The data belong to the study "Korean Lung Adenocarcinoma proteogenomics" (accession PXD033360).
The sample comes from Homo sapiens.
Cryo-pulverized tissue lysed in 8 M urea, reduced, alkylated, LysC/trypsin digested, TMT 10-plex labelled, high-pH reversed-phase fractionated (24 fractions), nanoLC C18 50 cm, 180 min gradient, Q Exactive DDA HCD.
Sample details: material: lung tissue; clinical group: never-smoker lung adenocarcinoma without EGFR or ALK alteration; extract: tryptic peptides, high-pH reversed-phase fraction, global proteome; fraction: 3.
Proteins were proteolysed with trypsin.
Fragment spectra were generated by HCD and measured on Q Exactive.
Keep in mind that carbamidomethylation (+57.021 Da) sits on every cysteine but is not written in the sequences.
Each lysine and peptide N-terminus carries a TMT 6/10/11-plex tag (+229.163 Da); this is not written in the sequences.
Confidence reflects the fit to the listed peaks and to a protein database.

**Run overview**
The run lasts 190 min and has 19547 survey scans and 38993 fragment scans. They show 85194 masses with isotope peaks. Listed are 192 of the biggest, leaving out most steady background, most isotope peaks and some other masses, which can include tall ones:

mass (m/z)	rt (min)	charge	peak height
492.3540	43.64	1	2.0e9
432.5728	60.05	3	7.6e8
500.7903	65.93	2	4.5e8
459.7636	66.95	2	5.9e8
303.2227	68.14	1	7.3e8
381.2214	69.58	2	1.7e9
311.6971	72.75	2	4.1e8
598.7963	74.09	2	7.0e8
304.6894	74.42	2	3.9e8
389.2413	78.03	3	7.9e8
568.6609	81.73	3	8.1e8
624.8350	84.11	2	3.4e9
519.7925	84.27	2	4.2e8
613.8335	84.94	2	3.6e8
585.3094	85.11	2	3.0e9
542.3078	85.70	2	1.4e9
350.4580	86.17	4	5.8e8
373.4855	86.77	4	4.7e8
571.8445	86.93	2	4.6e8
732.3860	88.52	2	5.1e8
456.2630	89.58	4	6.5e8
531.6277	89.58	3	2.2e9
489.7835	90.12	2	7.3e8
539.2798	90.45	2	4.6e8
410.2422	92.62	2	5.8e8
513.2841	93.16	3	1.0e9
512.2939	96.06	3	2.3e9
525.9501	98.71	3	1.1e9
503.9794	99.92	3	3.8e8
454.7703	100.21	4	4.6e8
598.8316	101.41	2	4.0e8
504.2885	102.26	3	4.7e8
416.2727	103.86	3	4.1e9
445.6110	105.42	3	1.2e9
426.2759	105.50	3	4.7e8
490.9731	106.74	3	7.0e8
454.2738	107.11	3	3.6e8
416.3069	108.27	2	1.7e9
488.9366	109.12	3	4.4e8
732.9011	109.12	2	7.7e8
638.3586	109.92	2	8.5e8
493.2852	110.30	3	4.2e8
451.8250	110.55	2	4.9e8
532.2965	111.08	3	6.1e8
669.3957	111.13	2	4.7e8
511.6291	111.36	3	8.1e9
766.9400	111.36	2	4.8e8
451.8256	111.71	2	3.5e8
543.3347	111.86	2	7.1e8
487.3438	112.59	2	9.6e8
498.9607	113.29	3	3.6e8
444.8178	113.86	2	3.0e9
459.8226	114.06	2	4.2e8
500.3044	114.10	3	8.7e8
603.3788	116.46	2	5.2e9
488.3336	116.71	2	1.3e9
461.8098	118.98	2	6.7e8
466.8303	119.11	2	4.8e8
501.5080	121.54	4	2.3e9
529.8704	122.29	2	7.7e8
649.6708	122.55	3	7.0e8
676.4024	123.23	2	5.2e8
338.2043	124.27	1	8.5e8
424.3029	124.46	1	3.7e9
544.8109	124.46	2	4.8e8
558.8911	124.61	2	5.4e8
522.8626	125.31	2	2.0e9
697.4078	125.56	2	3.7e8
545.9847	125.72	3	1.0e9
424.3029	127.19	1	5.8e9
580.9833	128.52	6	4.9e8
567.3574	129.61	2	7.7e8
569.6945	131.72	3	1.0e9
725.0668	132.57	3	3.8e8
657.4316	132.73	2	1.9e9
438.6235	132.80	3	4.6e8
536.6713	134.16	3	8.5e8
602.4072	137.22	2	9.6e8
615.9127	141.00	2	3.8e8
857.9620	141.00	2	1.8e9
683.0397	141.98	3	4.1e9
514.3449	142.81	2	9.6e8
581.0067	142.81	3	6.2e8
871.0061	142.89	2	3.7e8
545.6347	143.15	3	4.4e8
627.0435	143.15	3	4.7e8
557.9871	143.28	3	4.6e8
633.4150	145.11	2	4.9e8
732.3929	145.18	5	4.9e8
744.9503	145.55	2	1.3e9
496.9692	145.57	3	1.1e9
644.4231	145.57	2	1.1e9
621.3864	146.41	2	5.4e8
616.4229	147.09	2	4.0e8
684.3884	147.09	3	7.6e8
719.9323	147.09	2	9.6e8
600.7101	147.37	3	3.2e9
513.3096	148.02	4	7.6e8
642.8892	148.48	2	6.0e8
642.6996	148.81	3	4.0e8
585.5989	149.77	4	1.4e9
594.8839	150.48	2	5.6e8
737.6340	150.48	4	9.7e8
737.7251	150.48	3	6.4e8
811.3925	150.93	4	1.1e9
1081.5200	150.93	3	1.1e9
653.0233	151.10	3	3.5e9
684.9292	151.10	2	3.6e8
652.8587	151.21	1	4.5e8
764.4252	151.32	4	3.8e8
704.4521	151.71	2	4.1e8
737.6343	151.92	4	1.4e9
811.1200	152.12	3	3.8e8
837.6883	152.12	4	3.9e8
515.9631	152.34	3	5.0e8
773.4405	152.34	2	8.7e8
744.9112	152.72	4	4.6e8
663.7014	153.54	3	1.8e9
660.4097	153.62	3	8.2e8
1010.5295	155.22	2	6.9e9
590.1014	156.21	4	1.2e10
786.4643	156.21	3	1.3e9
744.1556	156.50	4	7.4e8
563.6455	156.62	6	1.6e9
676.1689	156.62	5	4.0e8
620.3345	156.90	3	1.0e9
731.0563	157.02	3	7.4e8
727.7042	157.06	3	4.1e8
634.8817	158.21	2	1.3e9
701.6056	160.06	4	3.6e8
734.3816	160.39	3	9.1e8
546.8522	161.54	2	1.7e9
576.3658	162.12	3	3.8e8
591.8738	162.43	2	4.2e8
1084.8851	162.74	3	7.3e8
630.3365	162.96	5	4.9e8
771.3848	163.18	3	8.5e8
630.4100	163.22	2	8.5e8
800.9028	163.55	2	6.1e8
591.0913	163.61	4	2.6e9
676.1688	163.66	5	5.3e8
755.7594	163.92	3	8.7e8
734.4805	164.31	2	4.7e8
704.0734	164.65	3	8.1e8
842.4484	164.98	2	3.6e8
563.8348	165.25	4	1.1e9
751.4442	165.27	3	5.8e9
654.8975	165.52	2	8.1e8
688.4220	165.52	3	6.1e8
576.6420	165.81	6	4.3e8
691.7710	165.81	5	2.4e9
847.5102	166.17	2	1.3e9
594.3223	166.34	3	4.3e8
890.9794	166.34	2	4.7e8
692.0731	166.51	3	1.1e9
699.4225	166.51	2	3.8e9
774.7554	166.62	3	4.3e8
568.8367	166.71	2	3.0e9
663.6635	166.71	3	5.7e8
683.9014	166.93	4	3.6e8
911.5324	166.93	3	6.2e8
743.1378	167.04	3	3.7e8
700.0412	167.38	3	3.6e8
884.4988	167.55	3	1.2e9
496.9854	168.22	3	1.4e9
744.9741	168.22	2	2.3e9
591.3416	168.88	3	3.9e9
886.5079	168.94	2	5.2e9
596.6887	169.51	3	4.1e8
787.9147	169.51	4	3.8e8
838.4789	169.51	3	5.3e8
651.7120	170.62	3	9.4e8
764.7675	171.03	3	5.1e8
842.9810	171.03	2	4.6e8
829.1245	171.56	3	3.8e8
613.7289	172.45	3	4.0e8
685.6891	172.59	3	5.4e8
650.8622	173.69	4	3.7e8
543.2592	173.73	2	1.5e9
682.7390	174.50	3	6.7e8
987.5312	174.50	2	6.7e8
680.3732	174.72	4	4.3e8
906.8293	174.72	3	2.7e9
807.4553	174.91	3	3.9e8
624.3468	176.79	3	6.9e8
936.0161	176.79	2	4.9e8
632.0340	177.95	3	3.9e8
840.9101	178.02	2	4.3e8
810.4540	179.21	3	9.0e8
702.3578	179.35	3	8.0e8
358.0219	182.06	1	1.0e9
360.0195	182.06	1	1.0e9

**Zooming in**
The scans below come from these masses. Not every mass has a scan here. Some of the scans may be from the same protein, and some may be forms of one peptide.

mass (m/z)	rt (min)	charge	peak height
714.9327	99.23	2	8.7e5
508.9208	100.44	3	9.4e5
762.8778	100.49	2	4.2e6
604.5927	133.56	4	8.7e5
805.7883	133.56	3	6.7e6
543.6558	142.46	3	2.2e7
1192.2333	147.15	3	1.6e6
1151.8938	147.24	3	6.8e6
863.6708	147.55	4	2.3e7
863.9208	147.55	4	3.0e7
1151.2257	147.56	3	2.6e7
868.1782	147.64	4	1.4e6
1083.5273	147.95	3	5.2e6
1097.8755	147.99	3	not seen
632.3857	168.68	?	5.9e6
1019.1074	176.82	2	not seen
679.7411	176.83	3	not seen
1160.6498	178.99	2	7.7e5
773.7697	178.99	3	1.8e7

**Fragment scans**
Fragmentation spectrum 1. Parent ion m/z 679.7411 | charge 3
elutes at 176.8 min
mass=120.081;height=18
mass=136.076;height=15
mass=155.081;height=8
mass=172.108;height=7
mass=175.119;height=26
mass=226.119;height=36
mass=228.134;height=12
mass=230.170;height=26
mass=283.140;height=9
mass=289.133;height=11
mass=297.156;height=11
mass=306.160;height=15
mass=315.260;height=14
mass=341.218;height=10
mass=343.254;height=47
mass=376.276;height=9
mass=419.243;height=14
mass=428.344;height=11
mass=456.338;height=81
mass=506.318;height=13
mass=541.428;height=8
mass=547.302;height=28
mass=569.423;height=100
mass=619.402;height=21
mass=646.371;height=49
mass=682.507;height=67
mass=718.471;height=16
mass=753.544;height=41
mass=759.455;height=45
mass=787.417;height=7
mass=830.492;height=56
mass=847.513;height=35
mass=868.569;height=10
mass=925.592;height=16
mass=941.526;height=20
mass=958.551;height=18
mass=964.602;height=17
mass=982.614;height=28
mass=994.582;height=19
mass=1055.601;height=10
Matched peaks:
int GP: 155.08
y(1)+: 175.12
int PQ: 226.12
int VQ: 228.13
intact tag: 230.17
int GPQ: 283.14
y(2)-NH3+: 289.13
int PQA: 297.16
y(2)+: 306.16
a(1)+: 315.26
int LVQ: 341.22
b(1)+: 343.25
y(3)+: 419.24
a(2)+: 428.34
b(2)+: 456.34
a(3)+: 541.43
y(4)+: 547.30
b(3)+: 569.42
y(5)+: 646.37
b(4)+: 682.51
b(5)+: 753.54
y(6)+: 759.46
y(7)+: 830.49
b(6)+: 868.57
b(7)+: 925.59
y(8)-NH3+: 941.53
y(8)+: 958.55
b(8)-H2O+: 964.60
b(8)+: 982.61
y(9)+: 1055.60
Top hit: LIILAN[Deamidated]GGPQALVQIMR 99%
From: Junction plakoglobin (JUP, P14923)

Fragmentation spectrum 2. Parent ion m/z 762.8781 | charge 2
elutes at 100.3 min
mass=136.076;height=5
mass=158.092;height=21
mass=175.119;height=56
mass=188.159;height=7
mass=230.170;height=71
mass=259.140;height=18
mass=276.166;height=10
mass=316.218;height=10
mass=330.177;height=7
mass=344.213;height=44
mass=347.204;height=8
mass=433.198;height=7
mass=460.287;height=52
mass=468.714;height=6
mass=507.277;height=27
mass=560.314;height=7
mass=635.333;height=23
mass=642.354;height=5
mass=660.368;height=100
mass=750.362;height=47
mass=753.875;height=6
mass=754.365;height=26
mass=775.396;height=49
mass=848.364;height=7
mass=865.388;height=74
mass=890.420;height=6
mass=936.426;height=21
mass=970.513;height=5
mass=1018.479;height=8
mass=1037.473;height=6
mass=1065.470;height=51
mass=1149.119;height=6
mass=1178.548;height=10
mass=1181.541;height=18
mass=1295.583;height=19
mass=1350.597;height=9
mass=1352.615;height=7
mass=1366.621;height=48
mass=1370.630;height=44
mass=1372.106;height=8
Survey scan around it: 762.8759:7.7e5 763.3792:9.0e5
Matched peaks:
imm. Y: 136.08
y(1)-NH3+: 158.09
y(1)+: 175.12
intact tag: 230.17
y(2)-NH3+: 259.14
y(2)+: 276.17
a(1)+: 316.22
y(3)-NH3+: 330.18
b(1)+: 344.21
y(3)+: 347.20
y(4)+: 460.29
b(2)+: 507.28
b(3)+: 635.33
y(6)-H2O+: 642.35
y(6)+: 660.37
b(4)+: 750.36
prec-H2O++: 753.88
prec-NH3++: 754.37
y(7)+: 775.40
b(5)-NH3+: 848.36
b(5)+: 865.39
y(8)+: 890.42
b(6)+: 936.43
y(9)+: 1018.48
a(7)+: 1037.47
b(7)+: 1065.47
b(8)+: 1178.55
y(10)+: 1181.54
Top hit: NYQDDAELATR 99%
From: Junction plakoglobin (JUP, P14923) (or a close relative)

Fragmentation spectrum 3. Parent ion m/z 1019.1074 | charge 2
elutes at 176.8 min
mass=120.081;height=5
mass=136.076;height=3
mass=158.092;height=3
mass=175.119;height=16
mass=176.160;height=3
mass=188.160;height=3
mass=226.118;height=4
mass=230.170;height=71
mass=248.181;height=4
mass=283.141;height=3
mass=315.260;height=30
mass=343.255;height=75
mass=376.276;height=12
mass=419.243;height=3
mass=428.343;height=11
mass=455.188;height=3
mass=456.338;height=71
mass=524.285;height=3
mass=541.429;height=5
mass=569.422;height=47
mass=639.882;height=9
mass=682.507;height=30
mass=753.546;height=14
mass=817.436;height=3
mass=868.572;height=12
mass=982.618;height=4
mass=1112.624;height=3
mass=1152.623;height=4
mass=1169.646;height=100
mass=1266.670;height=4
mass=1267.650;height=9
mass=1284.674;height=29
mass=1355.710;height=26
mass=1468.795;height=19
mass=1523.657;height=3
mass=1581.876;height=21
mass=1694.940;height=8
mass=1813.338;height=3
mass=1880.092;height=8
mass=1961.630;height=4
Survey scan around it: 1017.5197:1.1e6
The same neutral mass as scan 1, in a different charge state and at about the same time. Recurring here: that scan's b(2)+, b(3)+, b(4)+, b(5)+, b(6)+, b(8)+, y(1)+ and y(3)+.
Matched peaks:
y(1)-NH3+: 158.09
y(1)+: 175.12
int PQ: 226.12
intact tag: 230.17
int GPQ: 283.14
a(1)+: 315.26
b(1)+: 343.26
y(3)+: 419.24
a(2)+: 428.34
b(2)+: 456.34
a(3)+: 541.43
b(3)+: 569.42
b(4)+: 682.51
b(5)+: 753.55
b(6)+: 868.57
b(8)+: 982.62
y(10)+: 1112.62
y(11)-NH3+: 1152.62
y(11)+: 1169.65
y(12)-NH3+: 1267.65
y(12)+: 1284.67
y(13)+: 1355.71
y(14)+: 1468.80
y(15)+: 1581.88
Top hit: LIILAN[Deamidated]GGPQALVQIMR 99%
From: Junction plakoglobin (JUP, P14923)

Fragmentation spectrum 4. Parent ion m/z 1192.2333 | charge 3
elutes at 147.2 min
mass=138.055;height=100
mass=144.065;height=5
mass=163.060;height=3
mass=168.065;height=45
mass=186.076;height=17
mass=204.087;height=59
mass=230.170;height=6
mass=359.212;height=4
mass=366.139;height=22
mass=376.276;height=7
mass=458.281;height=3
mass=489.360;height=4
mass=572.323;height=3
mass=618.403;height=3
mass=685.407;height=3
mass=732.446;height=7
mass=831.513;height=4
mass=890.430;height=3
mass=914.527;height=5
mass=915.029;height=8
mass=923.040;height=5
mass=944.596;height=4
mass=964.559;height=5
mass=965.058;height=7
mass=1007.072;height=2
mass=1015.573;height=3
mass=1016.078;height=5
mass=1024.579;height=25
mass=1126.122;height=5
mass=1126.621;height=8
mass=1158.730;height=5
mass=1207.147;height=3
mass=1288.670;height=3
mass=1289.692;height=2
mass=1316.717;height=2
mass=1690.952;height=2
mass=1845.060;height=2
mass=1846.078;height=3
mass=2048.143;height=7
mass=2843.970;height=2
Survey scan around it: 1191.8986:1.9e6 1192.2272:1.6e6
Matched peaks:
ox HexNAc fragment: 138.06
ox HexNAc fragment: 144.07
ox HexNAc-2H2O: 168.07
ox HexNAc-H2O: 186.08
ox HexNAc: 204.09
intact tag: 230.17
b(1)+: 359.21
ox HexHexNAc: 366.14
y(1)+: 376.28
b(2)+: 458.28
y(2)+: 489.36
b(3)+: 572.32
y(3)+: 618.40
y(4)+: 732.45
y(5)+: 831.51
Y0++: 923.04
y(6)+: 944.60
Y1++: 1024.58
Y2++: 1126.12
Y2++ iso1: 1126.62
y(8)+: 1158.73
Y3++: 1207.15
Y0+: 1845.06
Y0+ iso1: 1846.08
Y1+: 2048.14
Top hit: EVNDTLLVNELK carrying about 1728 Da of N-glycan of unsettled composition, taking the precursor as the M+2 isotope peak 90%
From: Periostin (POSTN, Q15063)

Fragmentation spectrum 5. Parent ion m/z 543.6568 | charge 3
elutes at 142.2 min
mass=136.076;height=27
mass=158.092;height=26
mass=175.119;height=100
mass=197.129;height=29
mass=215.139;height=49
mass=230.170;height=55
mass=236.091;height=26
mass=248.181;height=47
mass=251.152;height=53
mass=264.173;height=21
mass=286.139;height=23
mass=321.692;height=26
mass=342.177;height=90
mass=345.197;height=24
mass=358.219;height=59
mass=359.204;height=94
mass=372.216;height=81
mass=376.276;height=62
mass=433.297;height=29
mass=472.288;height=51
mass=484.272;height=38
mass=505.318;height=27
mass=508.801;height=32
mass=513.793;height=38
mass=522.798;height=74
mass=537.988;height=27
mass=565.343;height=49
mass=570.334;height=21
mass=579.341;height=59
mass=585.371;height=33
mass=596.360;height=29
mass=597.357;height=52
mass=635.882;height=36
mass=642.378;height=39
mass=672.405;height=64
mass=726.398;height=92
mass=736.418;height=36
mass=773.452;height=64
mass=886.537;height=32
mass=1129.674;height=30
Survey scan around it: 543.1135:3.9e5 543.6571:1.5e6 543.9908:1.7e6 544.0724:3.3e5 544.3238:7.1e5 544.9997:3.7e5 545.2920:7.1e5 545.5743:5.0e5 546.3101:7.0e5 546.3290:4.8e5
Matched peaks:
y(1)-NH3+: 158.09
y(1)+: 175.12
int IT-H2O: 197.13
int IT: 215.14
intact tag: 230.17
b(2)++: 251.15
y(3)-NH3+: 342.18
b(1)+: 345.20
y(3)+: 359.20
b(4)++: 372.22
y(4)+: 472.29
b(2)-NH3+: 484.27
b(7)-H2O++: 513.79
b(7)++: 522.80
b(8)-H2O++: 570.33
b(8)++: 579.34
y(5)+: 585.37
b(3)-NH3+: 597.36
b(9)++: 635.88
y(6)+: 672.41
b(4)-NH3+: 726.40
y(7)+: 773.45
y(8)+: 886.54
Top hit: DRIEITSLLPSR 99%
From: Nucleoporin Nup43 (NUP43, Q8NFH3)

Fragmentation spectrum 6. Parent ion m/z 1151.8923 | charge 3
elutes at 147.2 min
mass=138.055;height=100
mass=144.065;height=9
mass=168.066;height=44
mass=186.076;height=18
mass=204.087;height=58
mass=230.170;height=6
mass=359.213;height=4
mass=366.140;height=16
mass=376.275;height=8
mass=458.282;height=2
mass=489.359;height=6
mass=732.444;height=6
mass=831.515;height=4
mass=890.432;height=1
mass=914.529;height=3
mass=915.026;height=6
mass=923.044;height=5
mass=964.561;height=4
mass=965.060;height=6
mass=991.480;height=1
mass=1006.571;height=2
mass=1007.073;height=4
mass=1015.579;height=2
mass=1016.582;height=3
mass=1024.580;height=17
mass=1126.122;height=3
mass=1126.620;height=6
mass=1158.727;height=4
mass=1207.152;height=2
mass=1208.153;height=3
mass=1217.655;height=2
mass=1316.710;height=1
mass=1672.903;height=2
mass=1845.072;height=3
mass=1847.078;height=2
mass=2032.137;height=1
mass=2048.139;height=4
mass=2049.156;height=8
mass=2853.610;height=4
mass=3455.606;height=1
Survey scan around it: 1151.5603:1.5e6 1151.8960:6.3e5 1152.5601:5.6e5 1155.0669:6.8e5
Matched peaks:
ox HexNAc fragment: 138.06
ox HexNAc fragment: 144.07
ox HexNAc-2H2O: 168.07
ox HexNAc-H2O: 186.08
ox HexNAc: 204.09
intact tag: 230.17
b(1)+: 359.21
ox HexHexNAc: 366.14
y(1)+: 376.28
b(2)+: 458.28
y(2)+: 489.36
y(4)+: 732.44
y(5)+: 831.52
Y0++: 923.04
Y1++: 1024.58
Y2++: 1126.12
Y2++ iso1: 1126.62
y(8)+: 1158.73
Y3++: 1207.15
Y0+: 1845.07
Y1+: 2048.14
Y1+ iso1: 2049.16
Top hit: EVNDTLLVNELK with an N-glycan of about 1607 Da, composition not settled, taking the precursor as the M+2 isotope peak 90%
From: Periostin (POSTN, Q15063)

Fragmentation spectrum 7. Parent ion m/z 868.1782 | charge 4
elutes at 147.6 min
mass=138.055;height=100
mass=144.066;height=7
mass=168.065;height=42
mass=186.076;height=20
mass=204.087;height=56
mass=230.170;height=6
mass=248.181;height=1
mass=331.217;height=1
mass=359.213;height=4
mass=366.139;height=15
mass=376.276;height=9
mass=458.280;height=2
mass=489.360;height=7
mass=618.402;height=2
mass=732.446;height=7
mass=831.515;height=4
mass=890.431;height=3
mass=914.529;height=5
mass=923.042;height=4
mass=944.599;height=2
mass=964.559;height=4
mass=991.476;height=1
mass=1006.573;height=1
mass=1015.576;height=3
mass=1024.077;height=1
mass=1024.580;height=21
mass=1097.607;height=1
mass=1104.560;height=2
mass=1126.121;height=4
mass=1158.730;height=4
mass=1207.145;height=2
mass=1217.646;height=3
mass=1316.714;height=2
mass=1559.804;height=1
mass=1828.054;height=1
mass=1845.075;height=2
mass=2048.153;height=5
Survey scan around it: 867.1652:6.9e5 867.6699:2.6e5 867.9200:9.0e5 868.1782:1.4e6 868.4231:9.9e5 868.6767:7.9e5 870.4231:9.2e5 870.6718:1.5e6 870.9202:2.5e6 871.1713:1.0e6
Matched peaks:
ox HexNAc fragment: 138.06
ox HexNAc fragment: 144.07
ox HexNAc-2H2O: 168.07
ox HexNAc-H2O: 186.08
ox HexNAc: 204.09
intact tag: 230.17
a(1)+: 331.22
b(1)+: 359.21
ox HexHexNAc: 366.14
y(1)+: 376.28
b(2)+: 458.28
y(2)+: 489.36
y(3)+: 618.40
y(4)+: 732.45
y(5)+: 831.52
Y0++: 923.04
y(6)+: 944.60
Y1++: 1024.58
Y2++: 1126.12
y(8)+: 1158.73
Y3++: 1207.15
Y0+: 1845.08
Y1+: 2048.15
Top hit: EVNDTLLVNELK, glycosylated (about 1623 Da of glycan, composition uncertain), taking the precursor as the M+2 isotope peak 90%
From: Periostin (POSTN, Q15063)

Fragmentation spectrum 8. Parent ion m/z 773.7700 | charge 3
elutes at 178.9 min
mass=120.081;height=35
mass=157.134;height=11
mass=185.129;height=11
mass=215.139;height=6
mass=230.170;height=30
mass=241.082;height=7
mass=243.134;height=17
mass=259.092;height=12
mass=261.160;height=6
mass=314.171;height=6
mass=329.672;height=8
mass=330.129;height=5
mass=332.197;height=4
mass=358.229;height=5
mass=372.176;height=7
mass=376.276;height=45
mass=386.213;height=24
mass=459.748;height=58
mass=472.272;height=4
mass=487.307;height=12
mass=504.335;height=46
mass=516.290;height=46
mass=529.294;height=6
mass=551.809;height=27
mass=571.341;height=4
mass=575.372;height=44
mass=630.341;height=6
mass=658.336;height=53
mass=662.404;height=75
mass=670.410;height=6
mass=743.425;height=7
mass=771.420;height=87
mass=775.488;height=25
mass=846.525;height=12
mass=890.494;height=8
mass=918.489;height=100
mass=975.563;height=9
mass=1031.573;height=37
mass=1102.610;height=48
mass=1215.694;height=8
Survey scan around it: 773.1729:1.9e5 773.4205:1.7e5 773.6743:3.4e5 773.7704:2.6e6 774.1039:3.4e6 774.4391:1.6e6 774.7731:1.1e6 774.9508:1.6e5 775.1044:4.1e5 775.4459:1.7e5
Matched peaks:
imm. F: 120.08
int LA-CO: 157.13
int LA: 185.13
int EI-CO: 215.14
intact tag: 230.17
int EE-H2O: 241.08
int EI: 243.13
int EE: 259.09
int IF: 261.16
int ALE: 314.17
int EEA: 330.13
int FLA: 332.20
b(1)+: 358.23
int LEE: 372.18
y(1)+: 376.28
y(2)-NH3+: 487.31
y(2)+: 504.34
b(3)+: 529.29
y(3)+: 575.37
a(4)+: 630.34
b(4)+: 658.34
y(4)+: 662.40
a(5)+: 743.43
b(5)+: 771.42
y(5)+: 775.49
y(6)+: 846.53
a(6)+: 890.49
b(6)+: 918.49
y(7)+: 975.56
b(7)+: 1031.57
b(8)+: 1102.61
b(9)+: 1215.69
Top hit: QGNEIFLALEEAISAQK 99%
From: Docking protein 2 (DOK2, O60496)

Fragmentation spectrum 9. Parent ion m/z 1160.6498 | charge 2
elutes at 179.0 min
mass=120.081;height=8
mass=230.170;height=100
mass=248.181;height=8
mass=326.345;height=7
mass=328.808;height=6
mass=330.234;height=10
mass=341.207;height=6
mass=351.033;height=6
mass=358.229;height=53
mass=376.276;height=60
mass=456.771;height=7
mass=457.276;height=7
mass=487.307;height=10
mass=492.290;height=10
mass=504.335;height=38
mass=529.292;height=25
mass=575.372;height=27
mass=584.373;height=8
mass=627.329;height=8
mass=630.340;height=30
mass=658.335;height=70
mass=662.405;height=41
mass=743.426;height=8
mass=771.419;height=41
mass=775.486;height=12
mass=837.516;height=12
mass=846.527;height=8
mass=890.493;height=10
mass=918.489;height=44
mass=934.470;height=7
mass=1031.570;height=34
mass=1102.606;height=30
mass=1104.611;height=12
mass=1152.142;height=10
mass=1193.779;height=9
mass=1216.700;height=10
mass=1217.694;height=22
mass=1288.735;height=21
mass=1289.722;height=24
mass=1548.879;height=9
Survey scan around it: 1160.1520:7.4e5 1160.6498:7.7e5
Matched peaks:
imm. F: 120.08
intact tag: 230.17
a(1)+: 330.23
b(1)+: 358.23
y(1)+: 376.28
y(2)-NH3+: 487.31
y(2)+: 504.34
b(3)+: 529.29
y(3)+: 575.37
a(4)+: 630.34
b(4)+: 658.34
y(4)+: 662.41
a(5)+: 743.43
b(5)+: 771.42
y(5)+: 775.49
y(6)+: 846.53
a(6)+: 890.49
b(6)+: 918.49
b(7)+: 1031.57
b(8)+: 1102.61
y(8)+: 1104.61
y(9)+: 1217.69
y(10)+: 1288.74
y(12)+: 1548.88
Top hit: QGNEIFLALEEAISAQK at M+1 99%
From: Docking protein 2 (DOK2, O60496)

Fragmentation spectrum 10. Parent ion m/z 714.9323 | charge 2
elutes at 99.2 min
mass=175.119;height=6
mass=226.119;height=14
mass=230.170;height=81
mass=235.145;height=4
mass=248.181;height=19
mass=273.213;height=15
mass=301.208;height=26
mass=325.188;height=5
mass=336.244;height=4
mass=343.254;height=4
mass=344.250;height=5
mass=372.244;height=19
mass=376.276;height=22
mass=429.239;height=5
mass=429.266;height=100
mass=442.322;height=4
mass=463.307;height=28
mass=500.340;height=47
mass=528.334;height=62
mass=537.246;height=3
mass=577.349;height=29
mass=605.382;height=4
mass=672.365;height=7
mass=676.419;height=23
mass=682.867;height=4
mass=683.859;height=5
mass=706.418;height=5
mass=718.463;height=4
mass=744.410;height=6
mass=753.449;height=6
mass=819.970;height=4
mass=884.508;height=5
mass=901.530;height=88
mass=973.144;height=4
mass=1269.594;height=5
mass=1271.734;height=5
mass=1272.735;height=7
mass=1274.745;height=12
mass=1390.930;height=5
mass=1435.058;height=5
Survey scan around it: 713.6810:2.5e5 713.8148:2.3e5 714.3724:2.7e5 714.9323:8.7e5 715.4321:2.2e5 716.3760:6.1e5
Matched peaks:
int PQ: 226.12
intact tag: 230.17
a(1)+: 273.21
b(1)+: 301.21
int VPQ: 325.19
a(2)+: 344.25
b(2)+: 372.24
y(1)+: 376.28
b(3)+: 429.27
y(2)+: 463.31
a(4)+: 500.34
b(4)+: 528.33
y(3)+: 577.35
y(4)+: 676.42
prec-NH3++: 706.42
b(6)+: 753.45
y(6)-NH3+: 884.51
y(6)+: 901.53
Top hit: AAGVPQVNSK 99%
From: Neurabin-2 (PPP1R9B, Q96SB3)

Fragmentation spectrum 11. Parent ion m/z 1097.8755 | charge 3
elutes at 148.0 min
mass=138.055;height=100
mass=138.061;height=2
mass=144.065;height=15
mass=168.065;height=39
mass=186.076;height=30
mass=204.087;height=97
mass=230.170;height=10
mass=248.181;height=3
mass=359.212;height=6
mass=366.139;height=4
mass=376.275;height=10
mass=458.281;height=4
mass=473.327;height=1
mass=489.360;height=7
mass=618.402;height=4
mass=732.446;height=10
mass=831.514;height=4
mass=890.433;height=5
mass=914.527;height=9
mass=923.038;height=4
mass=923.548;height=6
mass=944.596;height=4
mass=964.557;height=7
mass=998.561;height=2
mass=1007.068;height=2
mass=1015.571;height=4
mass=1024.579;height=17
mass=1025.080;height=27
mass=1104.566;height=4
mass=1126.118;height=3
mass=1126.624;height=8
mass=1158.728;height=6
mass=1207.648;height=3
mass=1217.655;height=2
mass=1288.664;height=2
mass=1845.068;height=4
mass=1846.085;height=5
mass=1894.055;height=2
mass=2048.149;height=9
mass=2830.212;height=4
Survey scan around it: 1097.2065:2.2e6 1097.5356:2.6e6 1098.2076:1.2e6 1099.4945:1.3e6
Matched peaks:
ox HexNAc fragment: 138.06
ox HexNAc fragment: 144.07
ox HexNAc-2H2O: 168.07
ox HexNAc-H2O: 186.08
ox HexNAc: 204.09
intact tag: 230.17
b(1)+: 359.21
ox HexHexNAc: 366.14
y(1)+: 376.28
b(2)+: 458.28
y(2)+: 489.36
y(3)+: 618.40
y(4)+: 732.45
y(5)+: 831.51
Y0++: 923.04
Y0++ iso1: 923.55
y(6)+: 944.60
Y1++: 1024.58
Y1++ iso1: 1025.08
Y2++: 1126.12
Y2++ iso1: 1126.62
y(8)+: 1158.73
Y0+: 1845.07
Y0+ iso1: 1846.09
Y1+: 2048.15
Top hit: EVNDTLLVNELK with an N-glycan of about 1445 Da, composition not settled, taking the precursor as the M+2 isotope peak 90%
From: Periostin (POSTN, Q15063)

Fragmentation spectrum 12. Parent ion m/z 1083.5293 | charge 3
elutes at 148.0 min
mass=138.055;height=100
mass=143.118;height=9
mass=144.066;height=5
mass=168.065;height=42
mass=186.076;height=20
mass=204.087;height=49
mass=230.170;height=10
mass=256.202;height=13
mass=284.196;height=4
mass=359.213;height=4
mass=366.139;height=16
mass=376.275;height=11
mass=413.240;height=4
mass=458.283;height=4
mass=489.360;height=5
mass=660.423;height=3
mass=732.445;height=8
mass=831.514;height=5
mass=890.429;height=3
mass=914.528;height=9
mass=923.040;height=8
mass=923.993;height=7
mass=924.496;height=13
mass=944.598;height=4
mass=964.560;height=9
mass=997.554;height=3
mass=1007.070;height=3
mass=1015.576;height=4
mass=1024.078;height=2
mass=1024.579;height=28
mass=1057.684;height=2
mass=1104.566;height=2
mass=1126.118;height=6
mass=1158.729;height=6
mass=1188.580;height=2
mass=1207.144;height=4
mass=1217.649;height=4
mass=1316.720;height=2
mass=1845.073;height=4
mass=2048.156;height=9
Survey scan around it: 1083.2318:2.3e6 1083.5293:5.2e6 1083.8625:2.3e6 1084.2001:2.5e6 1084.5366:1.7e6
Matched peaks:
ox HexNAc fragment: 138.06
ox HexNAc fragment: 144.07
ox HexNAc-2H2O: 168.07
ox HexNAc-H2O: 186.08
ox HexNAc: 204.09
intact tag: 230.17
b(1)+: 359.21
ox HexHexNAc: 366.14
y(1)+: 376.28
b(2)+: 458.28
y(2)+: 489.36
y(4)+: 732.45
y(5)+: 831.51
Y0++: 923.04
y(6)+: 944.60
Y1++: 1024.58
y(7)+: 1057.68
Y2++: 1126.12
y(8)+: 1158.73
Y3++: 1207.14
Y0+: 1845.07
Y1+: 2048.16
Top hit: EVNDTLLVNELK carrying about 1403 Da of N-glycan of unsettled composition 90%
From: Periostin (POSTN, Q15063)

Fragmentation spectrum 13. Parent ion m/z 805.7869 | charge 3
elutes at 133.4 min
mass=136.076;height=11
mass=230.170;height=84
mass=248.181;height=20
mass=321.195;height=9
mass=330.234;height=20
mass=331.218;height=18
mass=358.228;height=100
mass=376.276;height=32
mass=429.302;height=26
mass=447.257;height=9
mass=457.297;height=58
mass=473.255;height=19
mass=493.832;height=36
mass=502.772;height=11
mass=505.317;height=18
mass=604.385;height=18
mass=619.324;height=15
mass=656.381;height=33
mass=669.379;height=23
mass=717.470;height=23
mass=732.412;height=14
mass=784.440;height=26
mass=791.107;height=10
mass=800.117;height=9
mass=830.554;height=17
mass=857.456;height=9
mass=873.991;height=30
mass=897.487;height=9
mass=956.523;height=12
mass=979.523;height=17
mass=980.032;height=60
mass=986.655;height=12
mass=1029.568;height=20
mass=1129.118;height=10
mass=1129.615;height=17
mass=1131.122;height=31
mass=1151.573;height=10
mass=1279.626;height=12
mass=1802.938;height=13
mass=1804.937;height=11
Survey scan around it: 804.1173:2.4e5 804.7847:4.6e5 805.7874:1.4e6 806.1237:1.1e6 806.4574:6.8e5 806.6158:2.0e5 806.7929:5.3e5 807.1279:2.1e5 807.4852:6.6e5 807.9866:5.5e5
Matched peaks:
intact tag: 230.17
a(1)+: 330.23
b(1)+: 358.23
y(1)+: 376.28
a(2)+: 429.30
b(2)+: 457.30
y(6)++: 493.83
y(2)+: 505.32
y(3)+: 604.39
b(4)+: 669.38
y(4)+: 717.47
prec-NH3+++: 800.12
y(5)+: 830.55
b(6)+: 857.46
y(13)++: 873.99
b(14)-H2O++: 897.49
b(7)+: 956.52
y(15)++: 980.03
y(6)+: 986.66
y(16)++: 1029.57
Top hit: QVPDTSVQETDRILVEK 99%
From: ER membrane protein complex subunit 4 (EMC4, Q5J8M3)

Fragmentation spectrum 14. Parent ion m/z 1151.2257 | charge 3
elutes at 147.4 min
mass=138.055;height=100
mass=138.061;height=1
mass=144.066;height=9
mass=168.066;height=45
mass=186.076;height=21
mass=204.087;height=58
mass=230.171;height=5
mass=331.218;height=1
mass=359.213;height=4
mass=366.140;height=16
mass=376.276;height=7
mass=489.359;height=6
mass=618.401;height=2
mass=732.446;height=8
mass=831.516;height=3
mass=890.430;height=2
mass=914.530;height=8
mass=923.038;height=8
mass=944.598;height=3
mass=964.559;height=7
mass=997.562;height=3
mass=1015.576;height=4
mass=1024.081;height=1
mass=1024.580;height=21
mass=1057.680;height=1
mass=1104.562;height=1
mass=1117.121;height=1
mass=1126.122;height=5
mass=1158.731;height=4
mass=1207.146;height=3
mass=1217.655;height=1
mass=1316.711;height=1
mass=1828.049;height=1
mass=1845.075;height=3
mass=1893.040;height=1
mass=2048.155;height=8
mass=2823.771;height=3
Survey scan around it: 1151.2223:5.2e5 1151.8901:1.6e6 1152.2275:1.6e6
Matched peaks:
ox HexNAc fragment: 138.06
ox HexNAc fragment: 144.07
ox HexNAc-2H2O: 168.07
ox HexNAc-H2O: 186.08
ox HexNAc: 204.09
intact tag: 230.17
a(1)+: 331.22
b(1)+: 359.21
ox HexHexNAc: 366.14
y(1)+: 376.28
y(2)+: 489.36
y(3)+: 618.40
y(4)+: 732.45
y(5)+: 831.52
Y0++: 923.04
y(6)+: 944.60
Y1++: 1024.58
y(7)+: 1057.68
Y2++: 1126.12
y(8)+: 1158.73
Y3++: 1207.15
Y0+: 1845.08
Y1+: 2048.16
Top hit: EVNDTLLVNELK with an N-glycan of about 1607 Da, composition not settled 90%
From: Periostin (POSTN, Q15063)

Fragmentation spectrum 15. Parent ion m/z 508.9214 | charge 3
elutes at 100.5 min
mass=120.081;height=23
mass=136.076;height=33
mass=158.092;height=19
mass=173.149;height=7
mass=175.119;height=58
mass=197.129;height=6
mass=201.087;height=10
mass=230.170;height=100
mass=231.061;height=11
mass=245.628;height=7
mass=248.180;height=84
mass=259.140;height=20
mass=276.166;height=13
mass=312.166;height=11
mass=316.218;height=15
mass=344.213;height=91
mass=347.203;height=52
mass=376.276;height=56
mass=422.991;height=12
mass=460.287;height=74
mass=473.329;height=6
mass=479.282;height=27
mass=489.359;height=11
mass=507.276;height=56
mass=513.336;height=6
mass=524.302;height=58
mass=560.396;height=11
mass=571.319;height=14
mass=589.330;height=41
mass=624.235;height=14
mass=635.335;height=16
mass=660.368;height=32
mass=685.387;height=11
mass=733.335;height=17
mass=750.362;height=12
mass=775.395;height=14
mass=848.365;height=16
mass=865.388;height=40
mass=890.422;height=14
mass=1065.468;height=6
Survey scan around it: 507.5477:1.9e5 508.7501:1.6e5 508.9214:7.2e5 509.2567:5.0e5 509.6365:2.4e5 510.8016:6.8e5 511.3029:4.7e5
Same neutral mass as scan 2, at another charge and at about the same time. Shared peaks include that scan's b(7)+, y(1)+, y(2)+, y(3)+, y(4)+, y(6)+, y(7)+ and y(8)+.
Matched peaks:
imm. Y: 136.08
y(1)-NH3+: 158.09
y(1)+: 175.12
int AE: 201.09
intact tag: 230.17
int DD: 231.06
y(2)-NH3+: 259.14
y(2)+: 276.17
a(1)+: 316.22
b(1)+: 344.21
y(3)+: 347.20
y(4)+: 460.29
a(2)+: 479.28
b(2)+: 507.28
y(5)-H2O+: 571.32
y(5)+: 589.33
b(3)+: 635.34
y(6)+: 660.37
b(4)-NH3+: 733.34
b(4)+: 750.36
y(7)+: 775.40
b(5)-NH3+: 848.37
b(5)+: 865.39
y(8)+: 890.42
b(7)+: 1065.47
Top hit: NYQDDAELATR 99%
From: Junction plakoglobin (JUP, P14923) (or a close relative)

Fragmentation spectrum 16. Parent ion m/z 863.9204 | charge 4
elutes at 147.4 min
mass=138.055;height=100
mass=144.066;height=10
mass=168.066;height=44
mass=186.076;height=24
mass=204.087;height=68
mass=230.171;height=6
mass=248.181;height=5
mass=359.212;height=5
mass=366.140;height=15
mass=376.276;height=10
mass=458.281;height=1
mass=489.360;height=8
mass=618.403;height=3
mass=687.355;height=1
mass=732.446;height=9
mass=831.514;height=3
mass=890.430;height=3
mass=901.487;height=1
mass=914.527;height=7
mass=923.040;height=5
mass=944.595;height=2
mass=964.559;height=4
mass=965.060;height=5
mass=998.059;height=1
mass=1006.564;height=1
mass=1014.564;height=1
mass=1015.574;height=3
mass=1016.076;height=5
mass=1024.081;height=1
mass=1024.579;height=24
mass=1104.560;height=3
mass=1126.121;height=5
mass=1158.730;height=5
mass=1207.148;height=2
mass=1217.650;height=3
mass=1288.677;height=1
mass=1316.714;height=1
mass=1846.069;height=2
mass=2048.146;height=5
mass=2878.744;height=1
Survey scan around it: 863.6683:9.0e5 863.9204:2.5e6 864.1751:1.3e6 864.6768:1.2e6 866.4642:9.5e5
Matched peaks:
ox HexNAc fragment: 138.06
ox HexNAc fragment: 144.07
ox HexNAc-2H2O: 168.07
ox HexNAc-H2O: 186.08
ox HexNAc: 204.09
intact tag: 230.17
b(1)+: 359.21
ox HexHexNAc: 366.14
y(1)+: 376.28
b(2)+: 458.28
y(2)+: 489.36
y(3)+: 618.40
b(4)+: 687.36
y(4)+: 732.45
y(5)+: 831.51
b(6)+: 901.49
Y0++: 923.04
y(6)+: 944.60
b(7)+: 1014.56
Y1++: 1024.58
Y2++: 1126.12
y(8)+: 1158.73
Y3++: 1207.15
Y1+: 2048.15
Top hit: EVNDTLLVNELK plus an N-glycan near 1607 Da; its composition is open, taking the precursor as the M+1 isotope peak 90%
From: Periostin (POSTN, Q15063)

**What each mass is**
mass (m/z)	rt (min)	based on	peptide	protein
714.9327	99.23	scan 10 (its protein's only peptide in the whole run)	AAGVPQVNSK	PPP1R9B (rests on one peptide)
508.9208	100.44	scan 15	NYQDDAELATR	JUP (or a close relative)
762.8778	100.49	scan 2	NYQDDAELATR	JUP (or a close relative)
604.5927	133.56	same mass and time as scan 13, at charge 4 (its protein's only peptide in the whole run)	QVPDTSVQETDRILVEK	EMC4 (rests on one peptide)
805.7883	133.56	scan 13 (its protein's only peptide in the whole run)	QVPDTSVQETDRILVEK	EMC4 (rests on one peptide)
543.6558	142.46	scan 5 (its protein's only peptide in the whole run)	DRIEITSLLPSR	NUP43 (rests on one peptide)
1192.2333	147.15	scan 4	EVNDTLLVNELK with an N-glycan of about 1728 Da, composition not settled, taking the precursor as the M+2 isotope peak	POSTN
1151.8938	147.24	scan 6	EVNDTLLVNELK with an N-glycan of about 1607 Da, composition not settled, taking the precursor as the M+2 isotope peak	POSTN
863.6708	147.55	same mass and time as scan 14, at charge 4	EVNDTLLVNELK plus an N-glycan near 1607 Da; its composition is open	POSTN
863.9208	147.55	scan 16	EVNDTLLVNELK with an N-glycan of about 1607 Da, composition not settled, taking the precursor as the M+1 isotope peak	POSTN
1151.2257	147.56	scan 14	EVNDTLLVNELK carrying about 1607 Da of N-glycan of unsettled composition	POSTN
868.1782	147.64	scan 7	EVNDTLLVNELK plus an N-glycan near 1623 Da; its composition is open, taking the precursor as the M+2 isotope peak	POSTN
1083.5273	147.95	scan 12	EVNDTLLVNELK carrying about 1403 Da of N-glycan of unsettled composition	POSTN
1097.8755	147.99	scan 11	EVNDTLLVNELK plus an N-glycan near 1445 Da; its composition is open, taking the precursor as the M+2 isotope peak	POSTN
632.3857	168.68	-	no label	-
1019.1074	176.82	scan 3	LIILAN[Deamidated]GGPQALVQIMR	JUP
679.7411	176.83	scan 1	LIILAN[Deamidated]GGPQALVQIMR	JUP
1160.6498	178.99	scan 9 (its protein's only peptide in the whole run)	QGNEIFLALEEAISAQK at M+1	DOK2 (rests on one peptide)
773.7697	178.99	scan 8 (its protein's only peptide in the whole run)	QGNEIFLALEEAISAQK	DOK2 (rests on one peptide)

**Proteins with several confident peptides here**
- Scans 1, 2, 3 and 15: 2 peptides of Junction plakoglobin (JUP, P14923). These scans cover residues 132-142 and 304-320 of its 745 residues. 1 of the peptides could also come from a close relative.